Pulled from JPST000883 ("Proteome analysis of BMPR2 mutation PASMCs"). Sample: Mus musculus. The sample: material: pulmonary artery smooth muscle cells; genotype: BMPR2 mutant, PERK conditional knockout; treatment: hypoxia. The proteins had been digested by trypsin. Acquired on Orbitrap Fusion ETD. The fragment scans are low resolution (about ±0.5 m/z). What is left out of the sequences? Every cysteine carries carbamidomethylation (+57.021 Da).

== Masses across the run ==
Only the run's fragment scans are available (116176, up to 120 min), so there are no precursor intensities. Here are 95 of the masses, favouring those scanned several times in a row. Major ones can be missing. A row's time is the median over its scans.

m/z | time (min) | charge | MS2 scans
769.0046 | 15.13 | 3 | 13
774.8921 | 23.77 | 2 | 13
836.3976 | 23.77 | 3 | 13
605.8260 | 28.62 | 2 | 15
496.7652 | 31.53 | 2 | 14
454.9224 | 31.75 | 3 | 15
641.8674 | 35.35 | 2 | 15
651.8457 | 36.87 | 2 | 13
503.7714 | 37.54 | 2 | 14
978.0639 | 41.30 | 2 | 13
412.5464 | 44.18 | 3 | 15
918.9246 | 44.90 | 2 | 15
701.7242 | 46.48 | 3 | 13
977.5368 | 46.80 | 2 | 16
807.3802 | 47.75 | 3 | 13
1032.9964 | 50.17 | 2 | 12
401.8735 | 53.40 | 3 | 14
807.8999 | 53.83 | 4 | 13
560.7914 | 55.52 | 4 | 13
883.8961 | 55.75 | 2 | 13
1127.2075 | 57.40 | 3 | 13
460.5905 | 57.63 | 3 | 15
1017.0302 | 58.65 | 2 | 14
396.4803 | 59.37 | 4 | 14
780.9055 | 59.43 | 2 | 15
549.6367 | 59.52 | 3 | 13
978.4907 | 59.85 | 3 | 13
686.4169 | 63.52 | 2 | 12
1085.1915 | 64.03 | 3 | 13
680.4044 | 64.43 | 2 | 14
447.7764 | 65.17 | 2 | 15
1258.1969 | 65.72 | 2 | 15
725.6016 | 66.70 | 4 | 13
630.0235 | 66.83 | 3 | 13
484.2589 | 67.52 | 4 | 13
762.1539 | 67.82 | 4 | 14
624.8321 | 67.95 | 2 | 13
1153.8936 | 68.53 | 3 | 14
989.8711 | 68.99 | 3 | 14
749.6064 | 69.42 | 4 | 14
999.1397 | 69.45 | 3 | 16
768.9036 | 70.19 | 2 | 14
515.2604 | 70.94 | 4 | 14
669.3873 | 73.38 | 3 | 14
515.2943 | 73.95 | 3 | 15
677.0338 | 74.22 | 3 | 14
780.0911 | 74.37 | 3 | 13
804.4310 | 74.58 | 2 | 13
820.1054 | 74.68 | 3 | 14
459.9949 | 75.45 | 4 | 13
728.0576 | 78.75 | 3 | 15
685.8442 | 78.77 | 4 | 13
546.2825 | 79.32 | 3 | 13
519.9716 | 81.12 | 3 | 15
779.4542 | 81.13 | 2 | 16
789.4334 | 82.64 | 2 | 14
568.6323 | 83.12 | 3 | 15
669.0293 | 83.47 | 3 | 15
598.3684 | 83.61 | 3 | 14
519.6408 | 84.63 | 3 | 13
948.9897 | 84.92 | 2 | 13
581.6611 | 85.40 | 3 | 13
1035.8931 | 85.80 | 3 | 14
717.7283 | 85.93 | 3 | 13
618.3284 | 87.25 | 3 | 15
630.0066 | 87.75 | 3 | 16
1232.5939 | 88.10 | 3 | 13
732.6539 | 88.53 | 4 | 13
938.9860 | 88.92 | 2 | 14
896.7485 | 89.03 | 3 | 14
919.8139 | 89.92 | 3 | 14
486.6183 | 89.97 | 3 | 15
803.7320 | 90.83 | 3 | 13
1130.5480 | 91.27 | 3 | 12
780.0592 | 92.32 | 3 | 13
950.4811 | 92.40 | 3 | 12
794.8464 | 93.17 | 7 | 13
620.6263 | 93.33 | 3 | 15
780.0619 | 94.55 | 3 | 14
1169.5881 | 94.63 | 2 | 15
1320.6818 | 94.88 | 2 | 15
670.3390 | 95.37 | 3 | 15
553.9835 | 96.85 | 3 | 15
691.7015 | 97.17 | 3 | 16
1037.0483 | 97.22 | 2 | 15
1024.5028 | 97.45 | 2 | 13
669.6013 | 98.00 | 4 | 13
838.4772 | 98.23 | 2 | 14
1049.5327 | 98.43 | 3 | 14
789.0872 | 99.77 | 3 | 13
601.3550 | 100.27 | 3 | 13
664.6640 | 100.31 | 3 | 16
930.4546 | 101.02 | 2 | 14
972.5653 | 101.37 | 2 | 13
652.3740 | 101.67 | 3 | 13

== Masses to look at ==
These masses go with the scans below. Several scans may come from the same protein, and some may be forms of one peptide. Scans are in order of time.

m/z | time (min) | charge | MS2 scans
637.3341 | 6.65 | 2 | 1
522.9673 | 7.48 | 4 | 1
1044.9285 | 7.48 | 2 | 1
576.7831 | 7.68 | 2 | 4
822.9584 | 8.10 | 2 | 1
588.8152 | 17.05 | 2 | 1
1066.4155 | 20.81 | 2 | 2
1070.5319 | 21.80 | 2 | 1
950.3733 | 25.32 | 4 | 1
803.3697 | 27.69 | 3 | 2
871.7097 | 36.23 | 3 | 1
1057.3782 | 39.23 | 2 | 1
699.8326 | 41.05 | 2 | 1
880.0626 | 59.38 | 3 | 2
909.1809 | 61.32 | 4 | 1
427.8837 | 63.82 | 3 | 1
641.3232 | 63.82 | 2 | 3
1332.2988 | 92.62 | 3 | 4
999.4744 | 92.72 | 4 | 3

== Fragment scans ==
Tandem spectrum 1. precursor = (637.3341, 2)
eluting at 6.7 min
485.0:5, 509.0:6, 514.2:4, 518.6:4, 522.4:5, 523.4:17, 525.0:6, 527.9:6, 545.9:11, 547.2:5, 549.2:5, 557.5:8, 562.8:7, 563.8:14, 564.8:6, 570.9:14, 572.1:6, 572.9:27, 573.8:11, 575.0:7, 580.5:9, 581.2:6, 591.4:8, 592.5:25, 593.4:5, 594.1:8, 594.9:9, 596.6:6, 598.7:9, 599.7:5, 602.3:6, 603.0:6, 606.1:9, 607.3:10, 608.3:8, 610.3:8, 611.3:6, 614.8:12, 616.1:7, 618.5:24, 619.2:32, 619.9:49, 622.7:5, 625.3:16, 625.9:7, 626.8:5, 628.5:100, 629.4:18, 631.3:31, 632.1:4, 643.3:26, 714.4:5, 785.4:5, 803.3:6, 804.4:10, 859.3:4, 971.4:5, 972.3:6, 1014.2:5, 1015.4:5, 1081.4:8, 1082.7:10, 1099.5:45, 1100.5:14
Top hit: EAGGRGDASGLKR
Confidence in the match: 0.99
Peak annotations: 572.9: y12++ | 625.3: b7-H2O | 628.5: parent-H2O++ | 631.3: y6 | 632.1: y6 iso1 | 643.3: b7 | 714.4: b8 | 785.4: y8-H2O | 803.3: y8 | 971.4: b11 | 1081.4: b12-H2O | 1099.5: b12 | 1100.5: b12 iso1

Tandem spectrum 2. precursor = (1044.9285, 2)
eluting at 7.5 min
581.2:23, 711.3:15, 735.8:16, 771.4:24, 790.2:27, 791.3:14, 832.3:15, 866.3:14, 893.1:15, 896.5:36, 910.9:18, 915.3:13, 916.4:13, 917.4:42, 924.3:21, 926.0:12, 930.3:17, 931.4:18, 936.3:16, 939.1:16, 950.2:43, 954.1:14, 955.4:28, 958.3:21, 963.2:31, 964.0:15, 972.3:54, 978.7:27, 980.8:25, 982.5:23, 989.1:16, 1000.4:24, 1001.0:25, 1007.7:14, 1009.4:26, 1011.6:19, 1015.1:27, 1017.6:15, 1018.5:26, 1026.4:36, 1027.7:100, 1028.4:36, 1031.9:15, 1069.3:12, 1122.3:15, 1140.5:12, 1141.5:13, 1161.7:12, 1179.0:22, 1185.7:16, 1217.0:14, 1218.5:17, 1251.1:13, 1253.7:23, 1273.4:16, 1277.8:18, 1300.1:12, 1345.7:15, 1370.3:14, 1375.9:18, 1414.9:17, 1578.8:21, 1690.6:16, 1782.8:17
Top hit: NKGVLCSGHGECHCGECK
Confidence in the match: 0.90
Peak annotations: 790.2: y6 | 791.3: y6 iso1 | 950.2: y7 | 972.3: b17++ | 1273.4: y10 | 1578.8: b14-H2O | 1690.6: y14 | 1782.8: b16

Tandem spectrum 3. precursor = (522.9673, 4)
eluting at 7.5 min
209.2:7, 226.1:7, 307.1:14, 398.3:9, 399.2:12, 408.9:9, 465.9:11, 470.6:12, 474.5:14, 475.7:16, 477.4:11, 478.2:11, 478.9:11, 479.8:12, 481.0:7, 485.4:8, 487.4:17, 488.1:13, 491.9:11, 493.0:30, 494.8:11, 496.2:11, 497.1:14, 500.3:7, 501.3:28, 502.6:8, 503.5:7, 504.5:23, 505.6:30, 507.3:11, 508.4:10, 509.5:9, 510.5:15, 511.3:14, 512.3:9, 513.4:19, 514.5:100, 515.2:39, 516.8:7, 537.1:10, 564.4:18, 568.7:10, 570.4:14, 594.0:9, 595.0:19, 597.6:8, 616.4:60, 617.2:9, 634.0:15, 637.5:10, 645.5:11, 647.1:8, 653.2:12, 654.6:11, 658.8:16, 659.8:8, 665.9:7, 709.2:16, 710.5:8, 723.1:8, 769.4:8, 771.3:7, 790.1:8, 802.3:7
Top hit: NKGVLCSGHGECHCGECK
Confidence in the match: 0.99
Peak annotations: 226.1: b2-NH3 | 307.1: y2 | 399.2: b4 | 408.9: b8++ | 477.4: b9++ | 493.0: y4 | 505.6: b10++ | 568.7: y9++ | 570.4: b11++ | 616.4: y16+++ | 637.5: y10++ | 653.2: y5 | 665.9: y11++ | 709.2: y12++

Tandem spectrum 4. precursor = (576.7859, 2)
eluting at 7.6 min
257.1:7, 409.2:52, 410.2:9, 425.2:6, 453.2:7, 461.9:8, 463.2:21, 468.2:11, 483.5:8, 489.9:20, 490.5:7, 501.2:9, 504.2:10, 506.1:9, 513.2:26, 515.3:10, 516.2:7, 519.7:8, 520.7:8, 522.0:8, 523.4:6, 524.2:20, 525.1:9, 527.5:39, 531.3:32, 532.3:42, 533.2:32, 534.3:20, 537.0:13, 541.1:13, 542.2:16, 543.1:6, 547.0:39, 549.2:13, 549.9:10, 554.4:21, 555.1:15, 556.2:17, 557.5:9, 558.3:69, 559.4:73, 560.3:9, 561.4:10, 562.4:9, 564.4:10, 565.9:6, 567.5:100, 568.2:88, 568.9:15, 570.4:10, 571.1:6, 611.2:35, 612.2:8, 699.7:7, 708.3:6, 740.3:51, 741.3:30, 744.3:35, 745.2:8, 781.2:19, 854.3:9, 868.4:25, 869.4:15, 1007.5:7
Top hit: VGQKESDYAR
Confidence in the match: 0.99
Peak annotations: 257.1: a3 | 409.2: y3 | 410.2: y3 iso1 | 506.1: y4-H2O | 524.2: y4 or b5-H2O | 527.5: y9++ | 542.2: b5 | 543.1: b5 iso1 | 567.5: parent-H2O++ | 611.2: y5 | 740.3: y6 | 741.3: y6 iso1 | 744.3: b7 | 745.2: b7 iso1 | 868.4: y7 | 869.4: y7 iso1

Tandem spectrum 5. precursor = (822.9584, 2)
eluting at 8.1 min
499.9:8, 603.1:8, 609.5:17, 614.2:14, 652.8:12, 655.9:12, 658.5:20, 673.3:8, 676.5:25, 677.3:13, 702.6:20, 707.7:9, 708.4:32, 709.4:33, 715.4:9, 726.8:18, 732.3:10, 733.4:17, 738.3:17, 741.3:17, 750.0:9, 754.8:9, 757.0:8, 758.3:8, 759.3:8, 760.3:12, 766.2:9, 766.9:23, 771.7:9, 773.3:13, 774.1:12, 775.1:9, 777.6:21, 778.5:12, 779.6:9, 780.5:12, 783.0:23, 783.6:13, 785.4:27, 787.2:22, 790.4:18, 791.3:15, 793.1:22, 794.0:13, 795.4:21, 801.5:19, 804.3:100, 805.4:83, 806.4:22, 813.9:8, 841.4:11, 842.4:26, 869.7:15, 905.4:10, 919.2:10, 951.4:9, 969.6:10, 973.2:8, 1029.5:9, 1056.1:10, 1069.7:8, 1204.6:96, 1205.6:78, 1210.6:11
Top hit: IKAKPTSDKPGSPYR
Confidence in the match: 0.99
Peak annotations: 603.1: y11++ | 676.5: y6 | 677.3: y6 iso1 | 702.6: y13++ | 708.4: b7-H2O | 709.4: b7-NH3 | 804.3: y7 | 813.9: parent-H2O++ | 841.4: b8 | 969.6: b9 | 1204.6: y11 | 1205.6: y11 iso1 | 1210.6: b12

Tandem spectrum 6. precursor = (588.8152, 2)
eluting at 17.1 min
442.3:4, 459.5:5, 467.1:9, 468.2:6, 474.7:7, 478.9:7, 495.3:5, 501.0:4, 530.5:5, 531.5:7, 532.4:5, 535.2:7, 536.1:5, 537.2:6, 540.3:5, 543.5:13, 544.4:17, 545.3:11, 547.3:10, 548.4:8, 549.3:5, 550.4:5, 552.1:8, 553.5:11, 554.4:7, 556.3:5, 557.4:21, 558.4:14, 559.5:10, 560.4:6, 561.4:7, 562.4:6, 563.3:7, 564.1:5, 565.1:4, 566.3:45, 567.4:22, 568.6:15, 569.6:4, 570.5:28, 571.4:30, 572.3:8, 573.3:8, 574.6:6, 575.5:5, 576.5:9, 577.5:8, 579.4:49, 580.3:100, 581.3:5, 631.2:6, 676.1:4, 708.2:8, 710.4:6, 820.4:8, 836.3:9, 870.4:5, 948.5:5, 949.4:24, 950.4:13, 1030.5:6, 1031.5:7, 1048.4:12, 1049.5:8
Top hit: KVLQQLCCK
Confidence in the match: 0.99
Peak annotations: 467.1: y3 | 708.2: y5 | 710.4: b6 | 836.3: y6 | 870.4: b7 | 949.4: y7 | 950.4: y7 iso1 | 1030.5: b8 | 1031.5: y8-NH3 | 1048.4: y8 | 1049.5: y8 iso1

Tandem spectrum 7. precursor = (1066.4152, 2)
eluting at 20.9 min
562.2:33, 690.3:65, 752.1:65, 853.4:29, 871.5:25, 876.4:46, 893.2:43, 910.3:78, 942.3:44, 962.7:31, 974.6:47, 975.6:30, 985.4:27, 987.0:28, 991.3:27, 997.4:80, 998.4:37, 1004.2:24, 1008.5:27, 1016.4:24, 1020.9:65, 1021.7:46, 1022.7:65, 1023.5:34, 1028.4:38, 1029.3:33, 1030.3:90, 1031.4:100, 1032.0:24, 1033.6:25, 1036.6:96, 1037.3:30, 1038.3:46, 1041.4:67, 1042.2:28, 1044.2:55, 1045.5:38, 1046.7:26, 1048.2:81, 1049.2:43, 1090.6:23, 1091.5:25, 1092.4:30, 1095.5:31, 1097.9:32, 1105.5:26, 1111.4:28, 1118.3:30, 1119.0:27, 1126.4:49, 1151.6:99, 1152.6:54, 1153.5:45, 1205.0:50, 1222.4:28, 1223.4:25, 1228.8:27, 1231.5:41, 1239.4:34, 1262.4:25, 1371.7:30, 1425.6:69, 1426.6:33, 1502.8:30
Top hit: CECQEGENQSGYQNLCR
Confidence in the match: 0.90
Peak annotations: 562.2: y4 | 690.3: y5 | 853.4: y6 | 893.2: b7 | 910.3: y7 | 997.4: y8 | 998.4: y8 iso1 | 1222.4: b10 | 1223.4: b10 iso1 | 1239.4: y10 | 1262.4: b11-NH3 | 1425.6: y12 | 1426.6: y12 iso1

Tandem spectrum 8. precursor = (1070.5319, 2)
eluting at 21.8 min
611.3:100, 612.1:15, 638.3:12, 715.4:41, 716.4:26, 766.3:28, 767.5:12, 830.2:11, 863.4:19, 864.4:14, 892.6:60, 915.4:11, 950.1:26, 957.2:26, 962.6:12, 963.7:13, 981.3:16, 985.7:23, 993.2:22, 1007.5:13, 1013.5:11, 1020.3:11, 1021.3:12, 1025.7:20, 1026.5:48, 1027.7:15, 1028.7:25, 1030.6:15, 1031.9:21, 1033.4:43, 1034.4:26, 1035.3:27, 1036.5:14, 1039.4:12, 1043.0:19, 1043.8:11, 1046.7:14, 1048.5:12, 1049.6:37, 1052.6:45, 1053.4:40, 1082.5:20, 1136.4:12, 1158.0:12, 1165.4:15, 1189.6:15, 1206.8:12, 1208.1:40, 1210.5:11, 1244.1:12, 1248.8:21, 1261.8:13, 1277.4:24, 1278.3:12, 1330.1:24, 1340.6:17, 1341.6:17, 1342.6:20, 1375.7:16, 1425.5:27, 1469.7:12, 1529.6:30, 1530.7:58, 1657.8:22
Top hit: LKDWQEGGYTVHDKPNPR
Confidence in the match: 0.99
Peak annotations: 611.3: y5 | 612.1: y5 iso1 | 863.4: y7 | 892.6: y15++ | 950.1: y16++ | 962.6: y8 | 1277.4: b11 | 1278.3: b11 iso1 | 1340.6: y12 | 1341.6: y12 iso1 | 1469.7: y13 | 1529.6: b13 | 1657.8: b14

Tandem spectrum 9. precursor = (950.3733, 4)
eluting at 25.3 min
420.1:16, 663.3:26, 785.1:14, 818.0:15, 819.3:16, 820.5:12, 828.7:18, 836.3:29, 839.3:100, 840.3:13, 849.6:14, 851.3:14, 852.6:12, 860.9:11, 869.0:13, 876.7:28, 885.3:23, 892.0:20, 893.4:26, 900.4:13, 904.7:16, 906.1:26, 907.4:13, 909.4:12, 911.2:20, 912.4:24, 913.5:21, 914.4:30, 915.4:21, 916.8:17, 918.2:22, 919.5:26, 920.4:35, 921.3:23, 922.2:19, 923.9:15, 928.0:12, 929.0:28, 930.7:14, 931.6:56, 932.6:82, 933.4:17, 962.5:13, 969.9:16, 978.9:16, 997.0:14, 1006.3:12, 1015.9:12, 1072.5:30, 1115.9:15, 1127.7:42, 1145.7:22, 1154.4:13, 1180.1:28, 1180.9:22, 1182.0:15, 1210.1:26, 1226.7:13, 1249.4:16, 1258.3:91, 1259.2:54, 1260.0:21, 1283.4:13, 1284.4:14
Top hit: CVCGQCQCTEPGAFGETCEKCPTCPDACSSKR via the M+1 peak
Confidence in the match: 0.40
Competing matches: other [0.60]
Peak annotations: 420.1: b3 | 839.3: y22+++ | 893.4: b7 | 920.4: y8 | 978.9: y16++ | 1145.7: y19++ | 1154.4: b9 | 1258.3: y22++ | 1283.4: b10 | 1284.4: b10 iso1

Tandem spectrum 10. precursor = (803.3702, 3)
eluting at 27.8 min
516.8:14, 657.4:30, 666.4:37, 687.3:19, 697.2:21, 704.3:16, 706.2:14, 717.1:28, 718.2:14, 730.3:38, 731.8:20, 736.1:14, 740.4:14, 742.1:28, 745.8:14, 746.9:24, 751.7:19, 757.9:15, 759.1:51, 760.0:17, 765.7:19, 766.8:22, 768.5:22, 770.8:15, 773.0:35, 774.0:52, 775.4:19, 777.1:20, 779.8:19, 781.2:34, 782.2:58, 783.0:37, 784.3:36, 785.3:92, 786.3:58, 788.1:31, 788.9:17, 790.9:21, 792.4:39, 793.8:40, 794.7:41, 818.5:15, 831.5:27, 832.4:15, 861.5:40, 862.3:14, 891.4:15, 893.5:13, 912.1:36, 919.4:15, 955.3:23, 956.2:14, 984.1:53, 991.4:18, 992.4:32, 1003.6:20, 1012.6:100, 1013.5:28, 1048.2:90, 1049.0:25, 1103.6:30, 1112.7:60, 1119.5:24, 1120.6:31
Top hit: ALEAGGSTSAMTPDSPPT[+79.9663]PTQRR
Confidence in the match: 0.45
Competing matches: ALEAGGSTSAMTPDS[+79.9663]PPTPTQRR [0.35]; ALEAGGSTSAMTPDSPPTPT[+79.9663]QRR [0.10]
Peak annotations, assuming the first: 657.4: y5 | 666.4: y11++ | 687.3: b8 | 717.1: y12++ | 740.4: y6-H3PO4 | 770.8: parent-H3PO4+++ | 782.2: y13++ | 861.5: y15++ | 912.1: y16++ | 955.3: y17++ | 984.1: y18++ | 1012.6: y19++ | 1048.2: y20++ | 1112.7: y21++ | 1119.5: y9

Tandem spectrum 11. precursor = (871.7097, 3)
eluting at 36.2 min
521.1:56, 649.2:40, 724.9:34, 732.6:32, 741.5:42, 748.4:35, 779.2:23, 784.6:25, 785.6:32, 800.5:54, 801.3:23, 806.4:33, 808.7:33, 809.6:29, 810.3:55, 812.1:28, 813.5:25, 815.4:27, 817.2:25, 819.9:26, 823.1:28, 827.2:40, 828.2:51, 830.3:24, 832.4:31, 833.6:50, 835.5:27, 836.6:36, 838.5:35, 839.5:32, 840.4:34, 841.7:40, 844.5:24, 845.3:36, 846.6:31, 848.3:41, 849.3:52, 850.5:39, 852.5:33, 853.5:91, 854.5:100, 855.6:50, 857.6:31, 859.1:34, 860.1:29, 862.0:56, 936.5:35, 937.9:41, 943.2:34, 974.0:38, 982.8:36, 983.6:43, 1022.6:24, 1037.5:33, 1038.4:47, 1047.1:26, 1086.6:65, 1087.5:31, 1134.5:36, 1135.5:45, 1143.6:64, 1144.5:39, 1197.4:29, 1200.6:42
Top hit: TLINPKPCGQFCCCEVQGCER
Confidence in the match: 0.99
Peak annotations: 521.1: y4 | 649.2: y5 | 748.4: y6 | 817.2: y12++ | 845.3: y13++ | 974.0: y15++ | 1037.5: y8 | 1047.1: b17++ | 1086.6: y17++ | 1143.6: y18++ | 1197.4: y9

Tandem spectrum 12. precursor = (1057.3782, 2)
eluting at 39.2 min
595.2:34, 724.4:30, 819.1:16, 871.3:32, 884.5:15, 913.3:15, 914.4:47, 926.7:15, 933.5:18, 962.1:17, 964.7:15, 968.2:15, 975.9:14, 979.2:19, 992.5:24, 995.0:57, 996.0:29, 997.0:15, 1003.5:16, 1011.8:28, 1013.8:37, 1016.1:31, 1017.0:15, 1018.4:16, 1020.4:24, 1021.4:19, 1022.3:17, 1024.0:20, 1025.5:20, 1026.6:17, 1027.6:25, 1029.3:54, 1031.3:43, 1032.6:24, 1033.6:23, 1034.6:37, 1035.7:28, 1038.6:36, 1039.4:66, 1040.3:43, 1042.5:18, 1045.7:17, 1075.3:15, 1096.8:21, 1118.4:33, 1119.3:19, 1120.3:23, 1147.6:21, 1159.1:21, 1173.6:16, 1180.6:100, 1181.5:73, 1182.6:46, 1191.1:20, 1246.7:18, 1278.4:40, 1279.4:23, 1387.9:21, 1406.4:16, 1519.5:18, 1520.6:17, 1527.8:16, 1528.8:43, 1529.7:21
Top hit: GECSCNQCSCFESEFGR
Confidence in the match: 0.99
Peak annotations: 595.2: y5 | 724.4: y6 | 819.1: b7-NH3 | 871.3: y7 | 884.5: y14++ | 968.2: a8 | 979.2: b8-NH3 | 1029.3: y16++ | 1031.3: y8 | 1118.4: y9 | 1119.3: y9 iso1 | 1278.4: y10 | 1279.4: y10 iso1 | 1406.4: y11 | 1519.5: b12 | 1520.6: y12

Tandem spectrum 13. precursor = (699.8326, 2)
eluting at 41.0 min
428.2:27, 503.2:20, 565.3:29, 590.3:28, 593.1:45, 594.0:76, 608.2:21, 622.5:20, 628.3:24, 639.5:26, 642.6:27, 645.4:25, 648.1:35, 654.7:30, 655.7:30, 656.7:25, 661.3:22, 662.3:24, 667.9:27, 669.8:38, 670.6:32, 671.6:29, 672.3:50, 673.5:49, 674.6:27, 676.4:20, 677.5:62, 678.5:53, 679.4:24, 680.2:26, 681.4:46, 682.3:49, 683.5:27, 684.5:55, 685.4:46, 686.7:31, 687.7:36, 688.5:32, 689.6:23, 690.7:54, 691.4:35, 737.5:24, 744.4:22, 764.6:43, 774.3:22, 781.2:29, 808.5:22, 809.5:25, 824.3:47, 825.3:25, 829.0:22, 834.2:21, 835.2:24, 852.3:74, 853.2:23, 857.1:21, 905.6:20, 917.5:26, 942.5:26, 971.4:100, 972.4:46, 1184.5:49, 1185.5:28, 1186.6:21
Top hit: TINVFSEEATCK
Confidence in the match: 0.90
Peak annotations: 428.2: b4 | 590.3: y5-H2O | 593.1: y10++ | 608.2: y5 | 662.3: b6 | 690.7: parent-H2O++ | 774.3: b7-NH3 | 824.3: y7 | 825.3: y7 iso1 | 971.4: y8 | 972.4: y8 iso1 | 1184.5: y10 | 1185.5: y10 iso1

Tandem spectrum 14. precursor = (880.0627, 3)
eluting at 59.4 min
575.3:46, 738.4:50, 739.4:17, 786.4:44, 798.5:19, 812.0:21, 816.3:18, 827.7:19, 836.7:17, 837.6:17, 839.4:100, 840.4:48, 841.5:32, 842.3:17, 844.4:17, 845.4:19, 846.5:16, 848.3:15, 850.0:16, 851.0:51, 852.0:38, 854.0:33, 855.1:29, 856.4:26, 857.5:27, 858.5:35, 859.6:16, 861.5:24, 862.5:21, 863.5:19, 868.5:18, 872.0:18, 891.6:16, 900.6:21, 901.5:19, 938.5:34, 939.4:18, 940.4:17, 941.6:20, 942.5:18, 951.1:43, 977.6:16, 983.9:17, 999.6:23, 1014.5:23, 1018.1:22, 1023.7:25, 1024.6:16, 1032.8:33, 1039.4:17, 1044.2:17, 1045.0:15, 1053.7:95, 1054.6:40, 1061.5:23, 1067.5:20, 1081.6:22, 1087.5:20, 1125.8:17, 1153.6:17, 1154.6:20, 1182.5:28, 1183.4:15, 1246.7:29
Top hit: ANFSLPEKCDYMDEVTYGELEK
Confidence in the match: 0.99
Peak annotations: 575.3: y5 | 738.4: y6 | 739.4: y6 iso1 | 786.4: b13++ | 839.4: y7 | 840.4: y7 iso1 | 851.0: b14++ | 900.6: b15++ | 938.5: y8 | 939.4: y8 iso1 | 951.1: b16++ | 1032.8: b17++ | 1053.7: y17++ | 1067.5: y9 | 1153.6: y19++ | 1182.5: y10 | 1183.4: y10 iso1 | 1246.7: b21++

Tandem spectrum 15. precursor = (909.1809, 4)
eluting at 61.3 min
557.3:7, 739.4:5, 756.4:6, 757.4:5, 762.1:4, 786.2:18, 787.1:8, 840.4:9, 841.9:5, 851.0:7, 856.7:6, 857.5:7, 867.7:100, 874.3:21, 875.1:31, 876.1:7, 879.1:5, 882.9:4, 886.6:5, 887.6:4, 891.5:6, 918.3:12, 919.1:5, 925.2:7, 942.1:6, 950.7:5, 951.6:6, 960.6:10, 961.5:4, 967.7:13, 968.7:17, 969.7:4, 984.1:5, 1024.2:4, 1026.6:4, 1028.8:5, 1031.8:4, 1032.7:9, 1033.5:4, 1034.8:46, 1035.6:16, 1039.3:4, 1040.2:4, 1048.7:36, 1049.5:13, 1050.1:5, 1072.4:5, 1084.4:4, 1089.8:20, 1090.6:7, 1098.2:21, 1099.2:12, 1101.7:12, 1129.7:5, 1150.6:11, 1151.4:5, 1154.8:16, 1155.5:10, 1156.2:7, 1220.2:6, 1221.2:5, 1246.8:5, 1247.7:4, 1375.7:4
Top hit: ANFSLPEKCDYMDEVTYGELEKEEAQPIVTK
Confidence in the match: 0.99
Peak annotations: 557.3: y5 | 739.4: y7-NH3 | 756.4: y7 | 786.2: y14++ or b13++ | 867.7: y15++ | 874.3: b22+++ | 918.3: y16++ | 967.7: y17++ | 1034.8: y26+++ | 1089.8: y19++ | 1150.6: y29+++ | 1155.5: y20++ | 1246.8: b21++

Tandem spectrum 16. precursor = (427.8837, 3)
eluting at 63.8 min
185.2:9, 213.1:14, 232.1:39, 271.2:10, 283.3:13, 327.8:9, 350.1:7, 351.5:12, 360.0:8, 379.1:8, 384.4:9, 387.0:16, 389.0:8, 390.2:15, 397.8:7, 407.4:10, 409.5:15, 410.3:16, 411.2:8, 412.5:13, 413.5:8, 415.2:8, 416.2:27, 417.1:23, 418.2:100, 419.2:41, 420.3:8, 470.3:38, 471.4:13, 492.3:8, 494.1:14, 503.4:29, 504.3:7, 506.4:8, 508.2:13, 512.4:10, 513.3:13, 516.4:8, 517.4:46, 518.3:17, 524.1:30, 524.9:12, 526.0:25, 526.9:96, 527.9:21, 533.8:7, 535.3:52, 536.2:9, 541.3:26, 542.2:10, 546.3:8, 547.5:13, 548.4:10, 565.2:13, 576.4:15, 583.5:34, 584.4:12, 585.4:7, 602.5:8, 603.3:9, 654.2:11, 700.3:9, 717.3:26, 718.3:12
Top hit: IVFADGNFWGR
Confidence in the match: 0.99
Peak annotations: 185.2: a2 | 213.1: b2 | 232.1: y2 | 350.1: b7-H2O++ | 418.2: y3 | 535.3: y9++ | 546.3: b5 | 565.2: y4 | 603.3: b6 | 717.3: b7 | 718.3: b7 iso1

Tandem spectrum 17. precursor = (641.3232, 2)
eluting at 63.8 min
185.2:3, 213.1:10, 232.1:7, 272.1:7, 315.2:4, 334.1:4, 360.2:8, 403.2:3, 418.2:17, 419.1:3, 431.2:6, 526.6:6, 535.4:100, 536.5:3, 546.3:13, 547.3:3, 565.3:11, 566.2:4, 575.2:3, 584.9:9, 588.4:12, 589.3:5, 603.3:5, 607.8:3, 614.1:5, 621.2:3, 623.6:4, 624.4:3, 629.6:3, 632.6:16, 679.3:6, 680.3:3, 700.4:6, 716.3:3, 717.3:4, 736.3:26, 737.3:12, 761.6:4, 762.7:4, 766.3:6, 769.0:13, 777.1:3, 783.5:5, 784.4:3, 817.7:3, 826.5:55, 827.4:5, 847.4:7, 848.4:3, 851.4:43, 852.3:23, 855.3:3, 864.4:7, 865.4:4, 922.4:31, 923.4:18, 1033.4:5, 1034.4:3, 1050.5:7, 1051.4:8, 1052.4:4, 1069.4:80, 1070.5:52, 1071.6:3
Same neutral mass as scan 16, in a different charge state and at about the same time. The peaks in common include scan 16's b2, b5, b6, b7, y2, y3, y4 and y9++.
Top hit: IVFADGNFWGR
Confidence in the match: 0.99
Peak annotations: 185.2: a2 | 213.1: b2 | 232.1: y2 | 360.2: b3 | 403.2: a4 | 418.2: y3 | 419.1: y3 iso1 | 431.2: b4 | 535.4: y9++ | 546.3: b5 | 565.3: y4 | 566.2: y4 iso1 | 584.9: y10++ | 603.3: b6 | 632.6: parent-H2O++ | 679.3: y5 | 680.3: y5 iso1 | 700.4: b7-NH3 | 717.3: b7 | 736.3: y6 | 737.3: y6 iso1 | 847.4: b8-NH3 | 848.4: b8-NH3 iso1 | 851.4: y7 | 852.3: y7 iso1 | 864.4: b8 | 865.4: b8 iso1 | 922.4: y8 | 923.4: y8 iso1 | 1033.4: b9-NH3 | 1034.4: b9-NH3 iso1 | 1050.5: b9 | 1051.4: y9-H2O | 1069.4: y9 | 1070.5: y9 iso1

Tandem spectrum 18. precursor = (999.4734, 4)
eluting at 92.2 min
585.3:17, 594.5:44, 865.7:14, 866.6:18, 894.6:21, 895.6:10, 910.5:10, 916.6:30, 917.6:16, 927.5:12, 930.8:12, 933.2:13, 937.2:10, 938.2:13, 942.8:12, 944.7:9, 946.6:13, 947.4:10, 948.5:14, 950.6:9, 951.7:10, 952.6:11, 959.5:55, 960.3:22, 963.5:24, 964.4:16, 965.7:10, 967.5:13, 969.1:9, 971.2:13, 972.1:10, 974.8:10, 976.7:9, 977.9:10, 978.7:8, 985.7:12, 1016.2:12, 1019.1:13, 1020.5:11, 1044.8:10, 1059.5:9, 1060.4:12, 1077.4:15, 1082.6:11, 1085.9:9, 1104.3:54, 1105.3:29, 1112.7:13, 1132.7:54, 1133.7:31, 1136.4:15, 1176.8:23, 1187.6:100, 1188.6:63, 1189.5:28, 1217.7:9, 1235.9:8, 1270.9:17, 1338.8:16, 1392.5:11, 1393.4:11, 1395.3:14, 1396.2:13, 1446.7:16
Top hit: TLSAISSSTDPTSYDGFGPFMPGFETIPYNDLPALER via the M+1 peak
Confidence in the match: 0.55
Competing matches: other [0.45]
Peak annotations: 585.3: y5 | 594.5: y10++ | 894.6: b18++ | 916.6: y16++ | 927.5: y8 | 963.5: b10 | 964.4: b10 iso1 | 1060.4: b11 | 1104.3: y19++ | 1132.7: y20++ | 1187.6: y10 | 1188.6: y10 iso1 | 1395.3: b27-H2O++

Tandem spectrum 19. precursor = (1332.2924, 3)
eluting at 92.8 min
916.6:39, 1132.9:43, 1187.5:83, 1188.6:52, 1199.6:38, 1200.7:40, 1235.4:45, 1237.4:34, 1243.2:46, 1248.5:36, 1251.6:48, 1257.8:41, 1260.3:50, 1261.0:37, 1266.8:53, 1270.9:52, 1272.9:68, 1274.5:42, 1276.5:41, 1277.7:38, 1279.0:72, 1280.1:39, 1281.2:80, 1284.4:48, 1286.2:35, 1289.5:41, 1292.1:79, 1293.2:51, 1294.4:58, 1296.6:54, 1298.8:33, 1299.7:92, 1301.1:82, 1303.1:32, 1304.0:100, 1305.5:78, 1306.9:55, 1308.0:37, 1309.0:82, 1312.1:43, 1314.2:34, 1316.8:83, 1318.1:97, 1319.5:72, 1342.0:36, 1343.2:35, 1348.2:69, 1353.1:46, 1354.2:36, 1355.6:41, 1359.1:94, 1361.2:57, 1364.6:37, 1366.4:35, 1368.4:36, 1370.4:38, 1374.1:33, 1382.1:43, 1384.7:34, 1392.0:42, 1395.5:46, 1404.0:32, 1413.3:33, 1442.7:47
Top hit: TLSAISSSTDPTSYDGFGPFMPGFETIPYN[+0.9840]DLPALER
Confidence in the match: 0.45
Competing matches: other [0.55]
Peak annotations: 1235.4: y22++ | 1374.1: y24++

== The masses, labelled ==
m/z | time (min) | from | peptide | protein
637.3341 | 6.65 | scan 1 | EAGGRGDASGLKR | Tomm70
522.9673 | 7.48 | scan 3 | NKGVLCSGHGECHCGECK | Itgb5
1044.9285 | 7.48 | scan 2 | NKGVLCSGHGECHCGECK | Itgb5
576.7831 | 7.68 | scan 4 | VGQKESDYAR | Ifngr1
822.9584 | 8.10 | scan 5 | IKAKPTSDKPGSPYR | Acsl4
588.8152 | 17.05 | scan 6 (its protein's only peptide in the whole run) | KVLQQLCCK | Pcsk5 (rests on one peptide)
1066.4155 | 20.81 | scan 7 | CECQEGENQSGYQNLCR | Itgb5
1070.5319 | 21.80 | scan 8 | LKDWQEGGYTVHDKPNPR | Acsl4
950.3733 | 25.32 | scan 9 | CVCGQCQCTEPGAFGETCEKCPTCPDACSSKR via the M+1 peak (only a guess) | Itgb5, if the peptide is right
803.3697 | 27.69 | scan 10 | ALEAGGSTSAMTPDSPPT[+79.9663]PTQRR (site uncertain) | Ifngr1
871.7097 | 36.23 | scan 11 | TLINPKPCGQFCCCEVQGCER | Tmem63a
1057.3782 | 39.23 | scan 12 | GECSCNQCSCFESEFGR | Itgb5
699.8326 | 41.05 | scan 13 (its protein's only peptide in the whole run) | TINVFSEEATCK | Tfpi2 (rests on one peptide)
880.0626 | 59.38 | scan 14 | ANFSLPEKCDYMDEVTYGELEK | Hnrnpul2
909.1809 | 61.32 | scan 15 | ANFSLPEKCDYMDEVTYGELEKEEAQPIVTK | Hnrnpul2
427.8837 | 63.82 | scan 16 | IVFADGNFWGR | Oat
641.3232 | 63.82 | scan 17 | IVFADGNFWGR | Oat
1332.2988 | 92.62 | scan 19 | TLSAISSSTDPTSYDGFGPFMPGFETIPYN[+0.9840]DLPALER (only a guess) | Oat, if the peptide is right
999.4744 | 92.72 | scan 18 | TLSAISSSTDPTSYDGFGPFMPGFETIPYNDLPALER via the M+1 peak (uncertain) | Oat, if the peptide is right

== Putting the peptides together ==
- Scans 2, 3, 7 and 12: 3 peptides of Integrin beta-5 (Itgb5, O70309). These scans cover residues 498-514, 526-542 and 558-575 of its 798 residues. Scan 9 may belong here too.
- Scans 4 and 10: 2 peptides of Interferon gamma receptor 1 (Ifngr1, P15261). These scans cover residues 112-121 and 356-378 of its 477 residues.
- Scans 5 and 8: 2 peptides of Long-chain-fatty-acid--CoA ligase 4 (Acsl4, Q9QUJ7). These scans cover residues 46-60 and 499-516 of its 711 residues.
- Scans 14 and 15: 2 peptides of Heterogeneous nuclear ribonucleoprotein U-like protein 2 (Hnrnpul2, Q00PI9). These scans cover residues 592-622 of its 745 residues.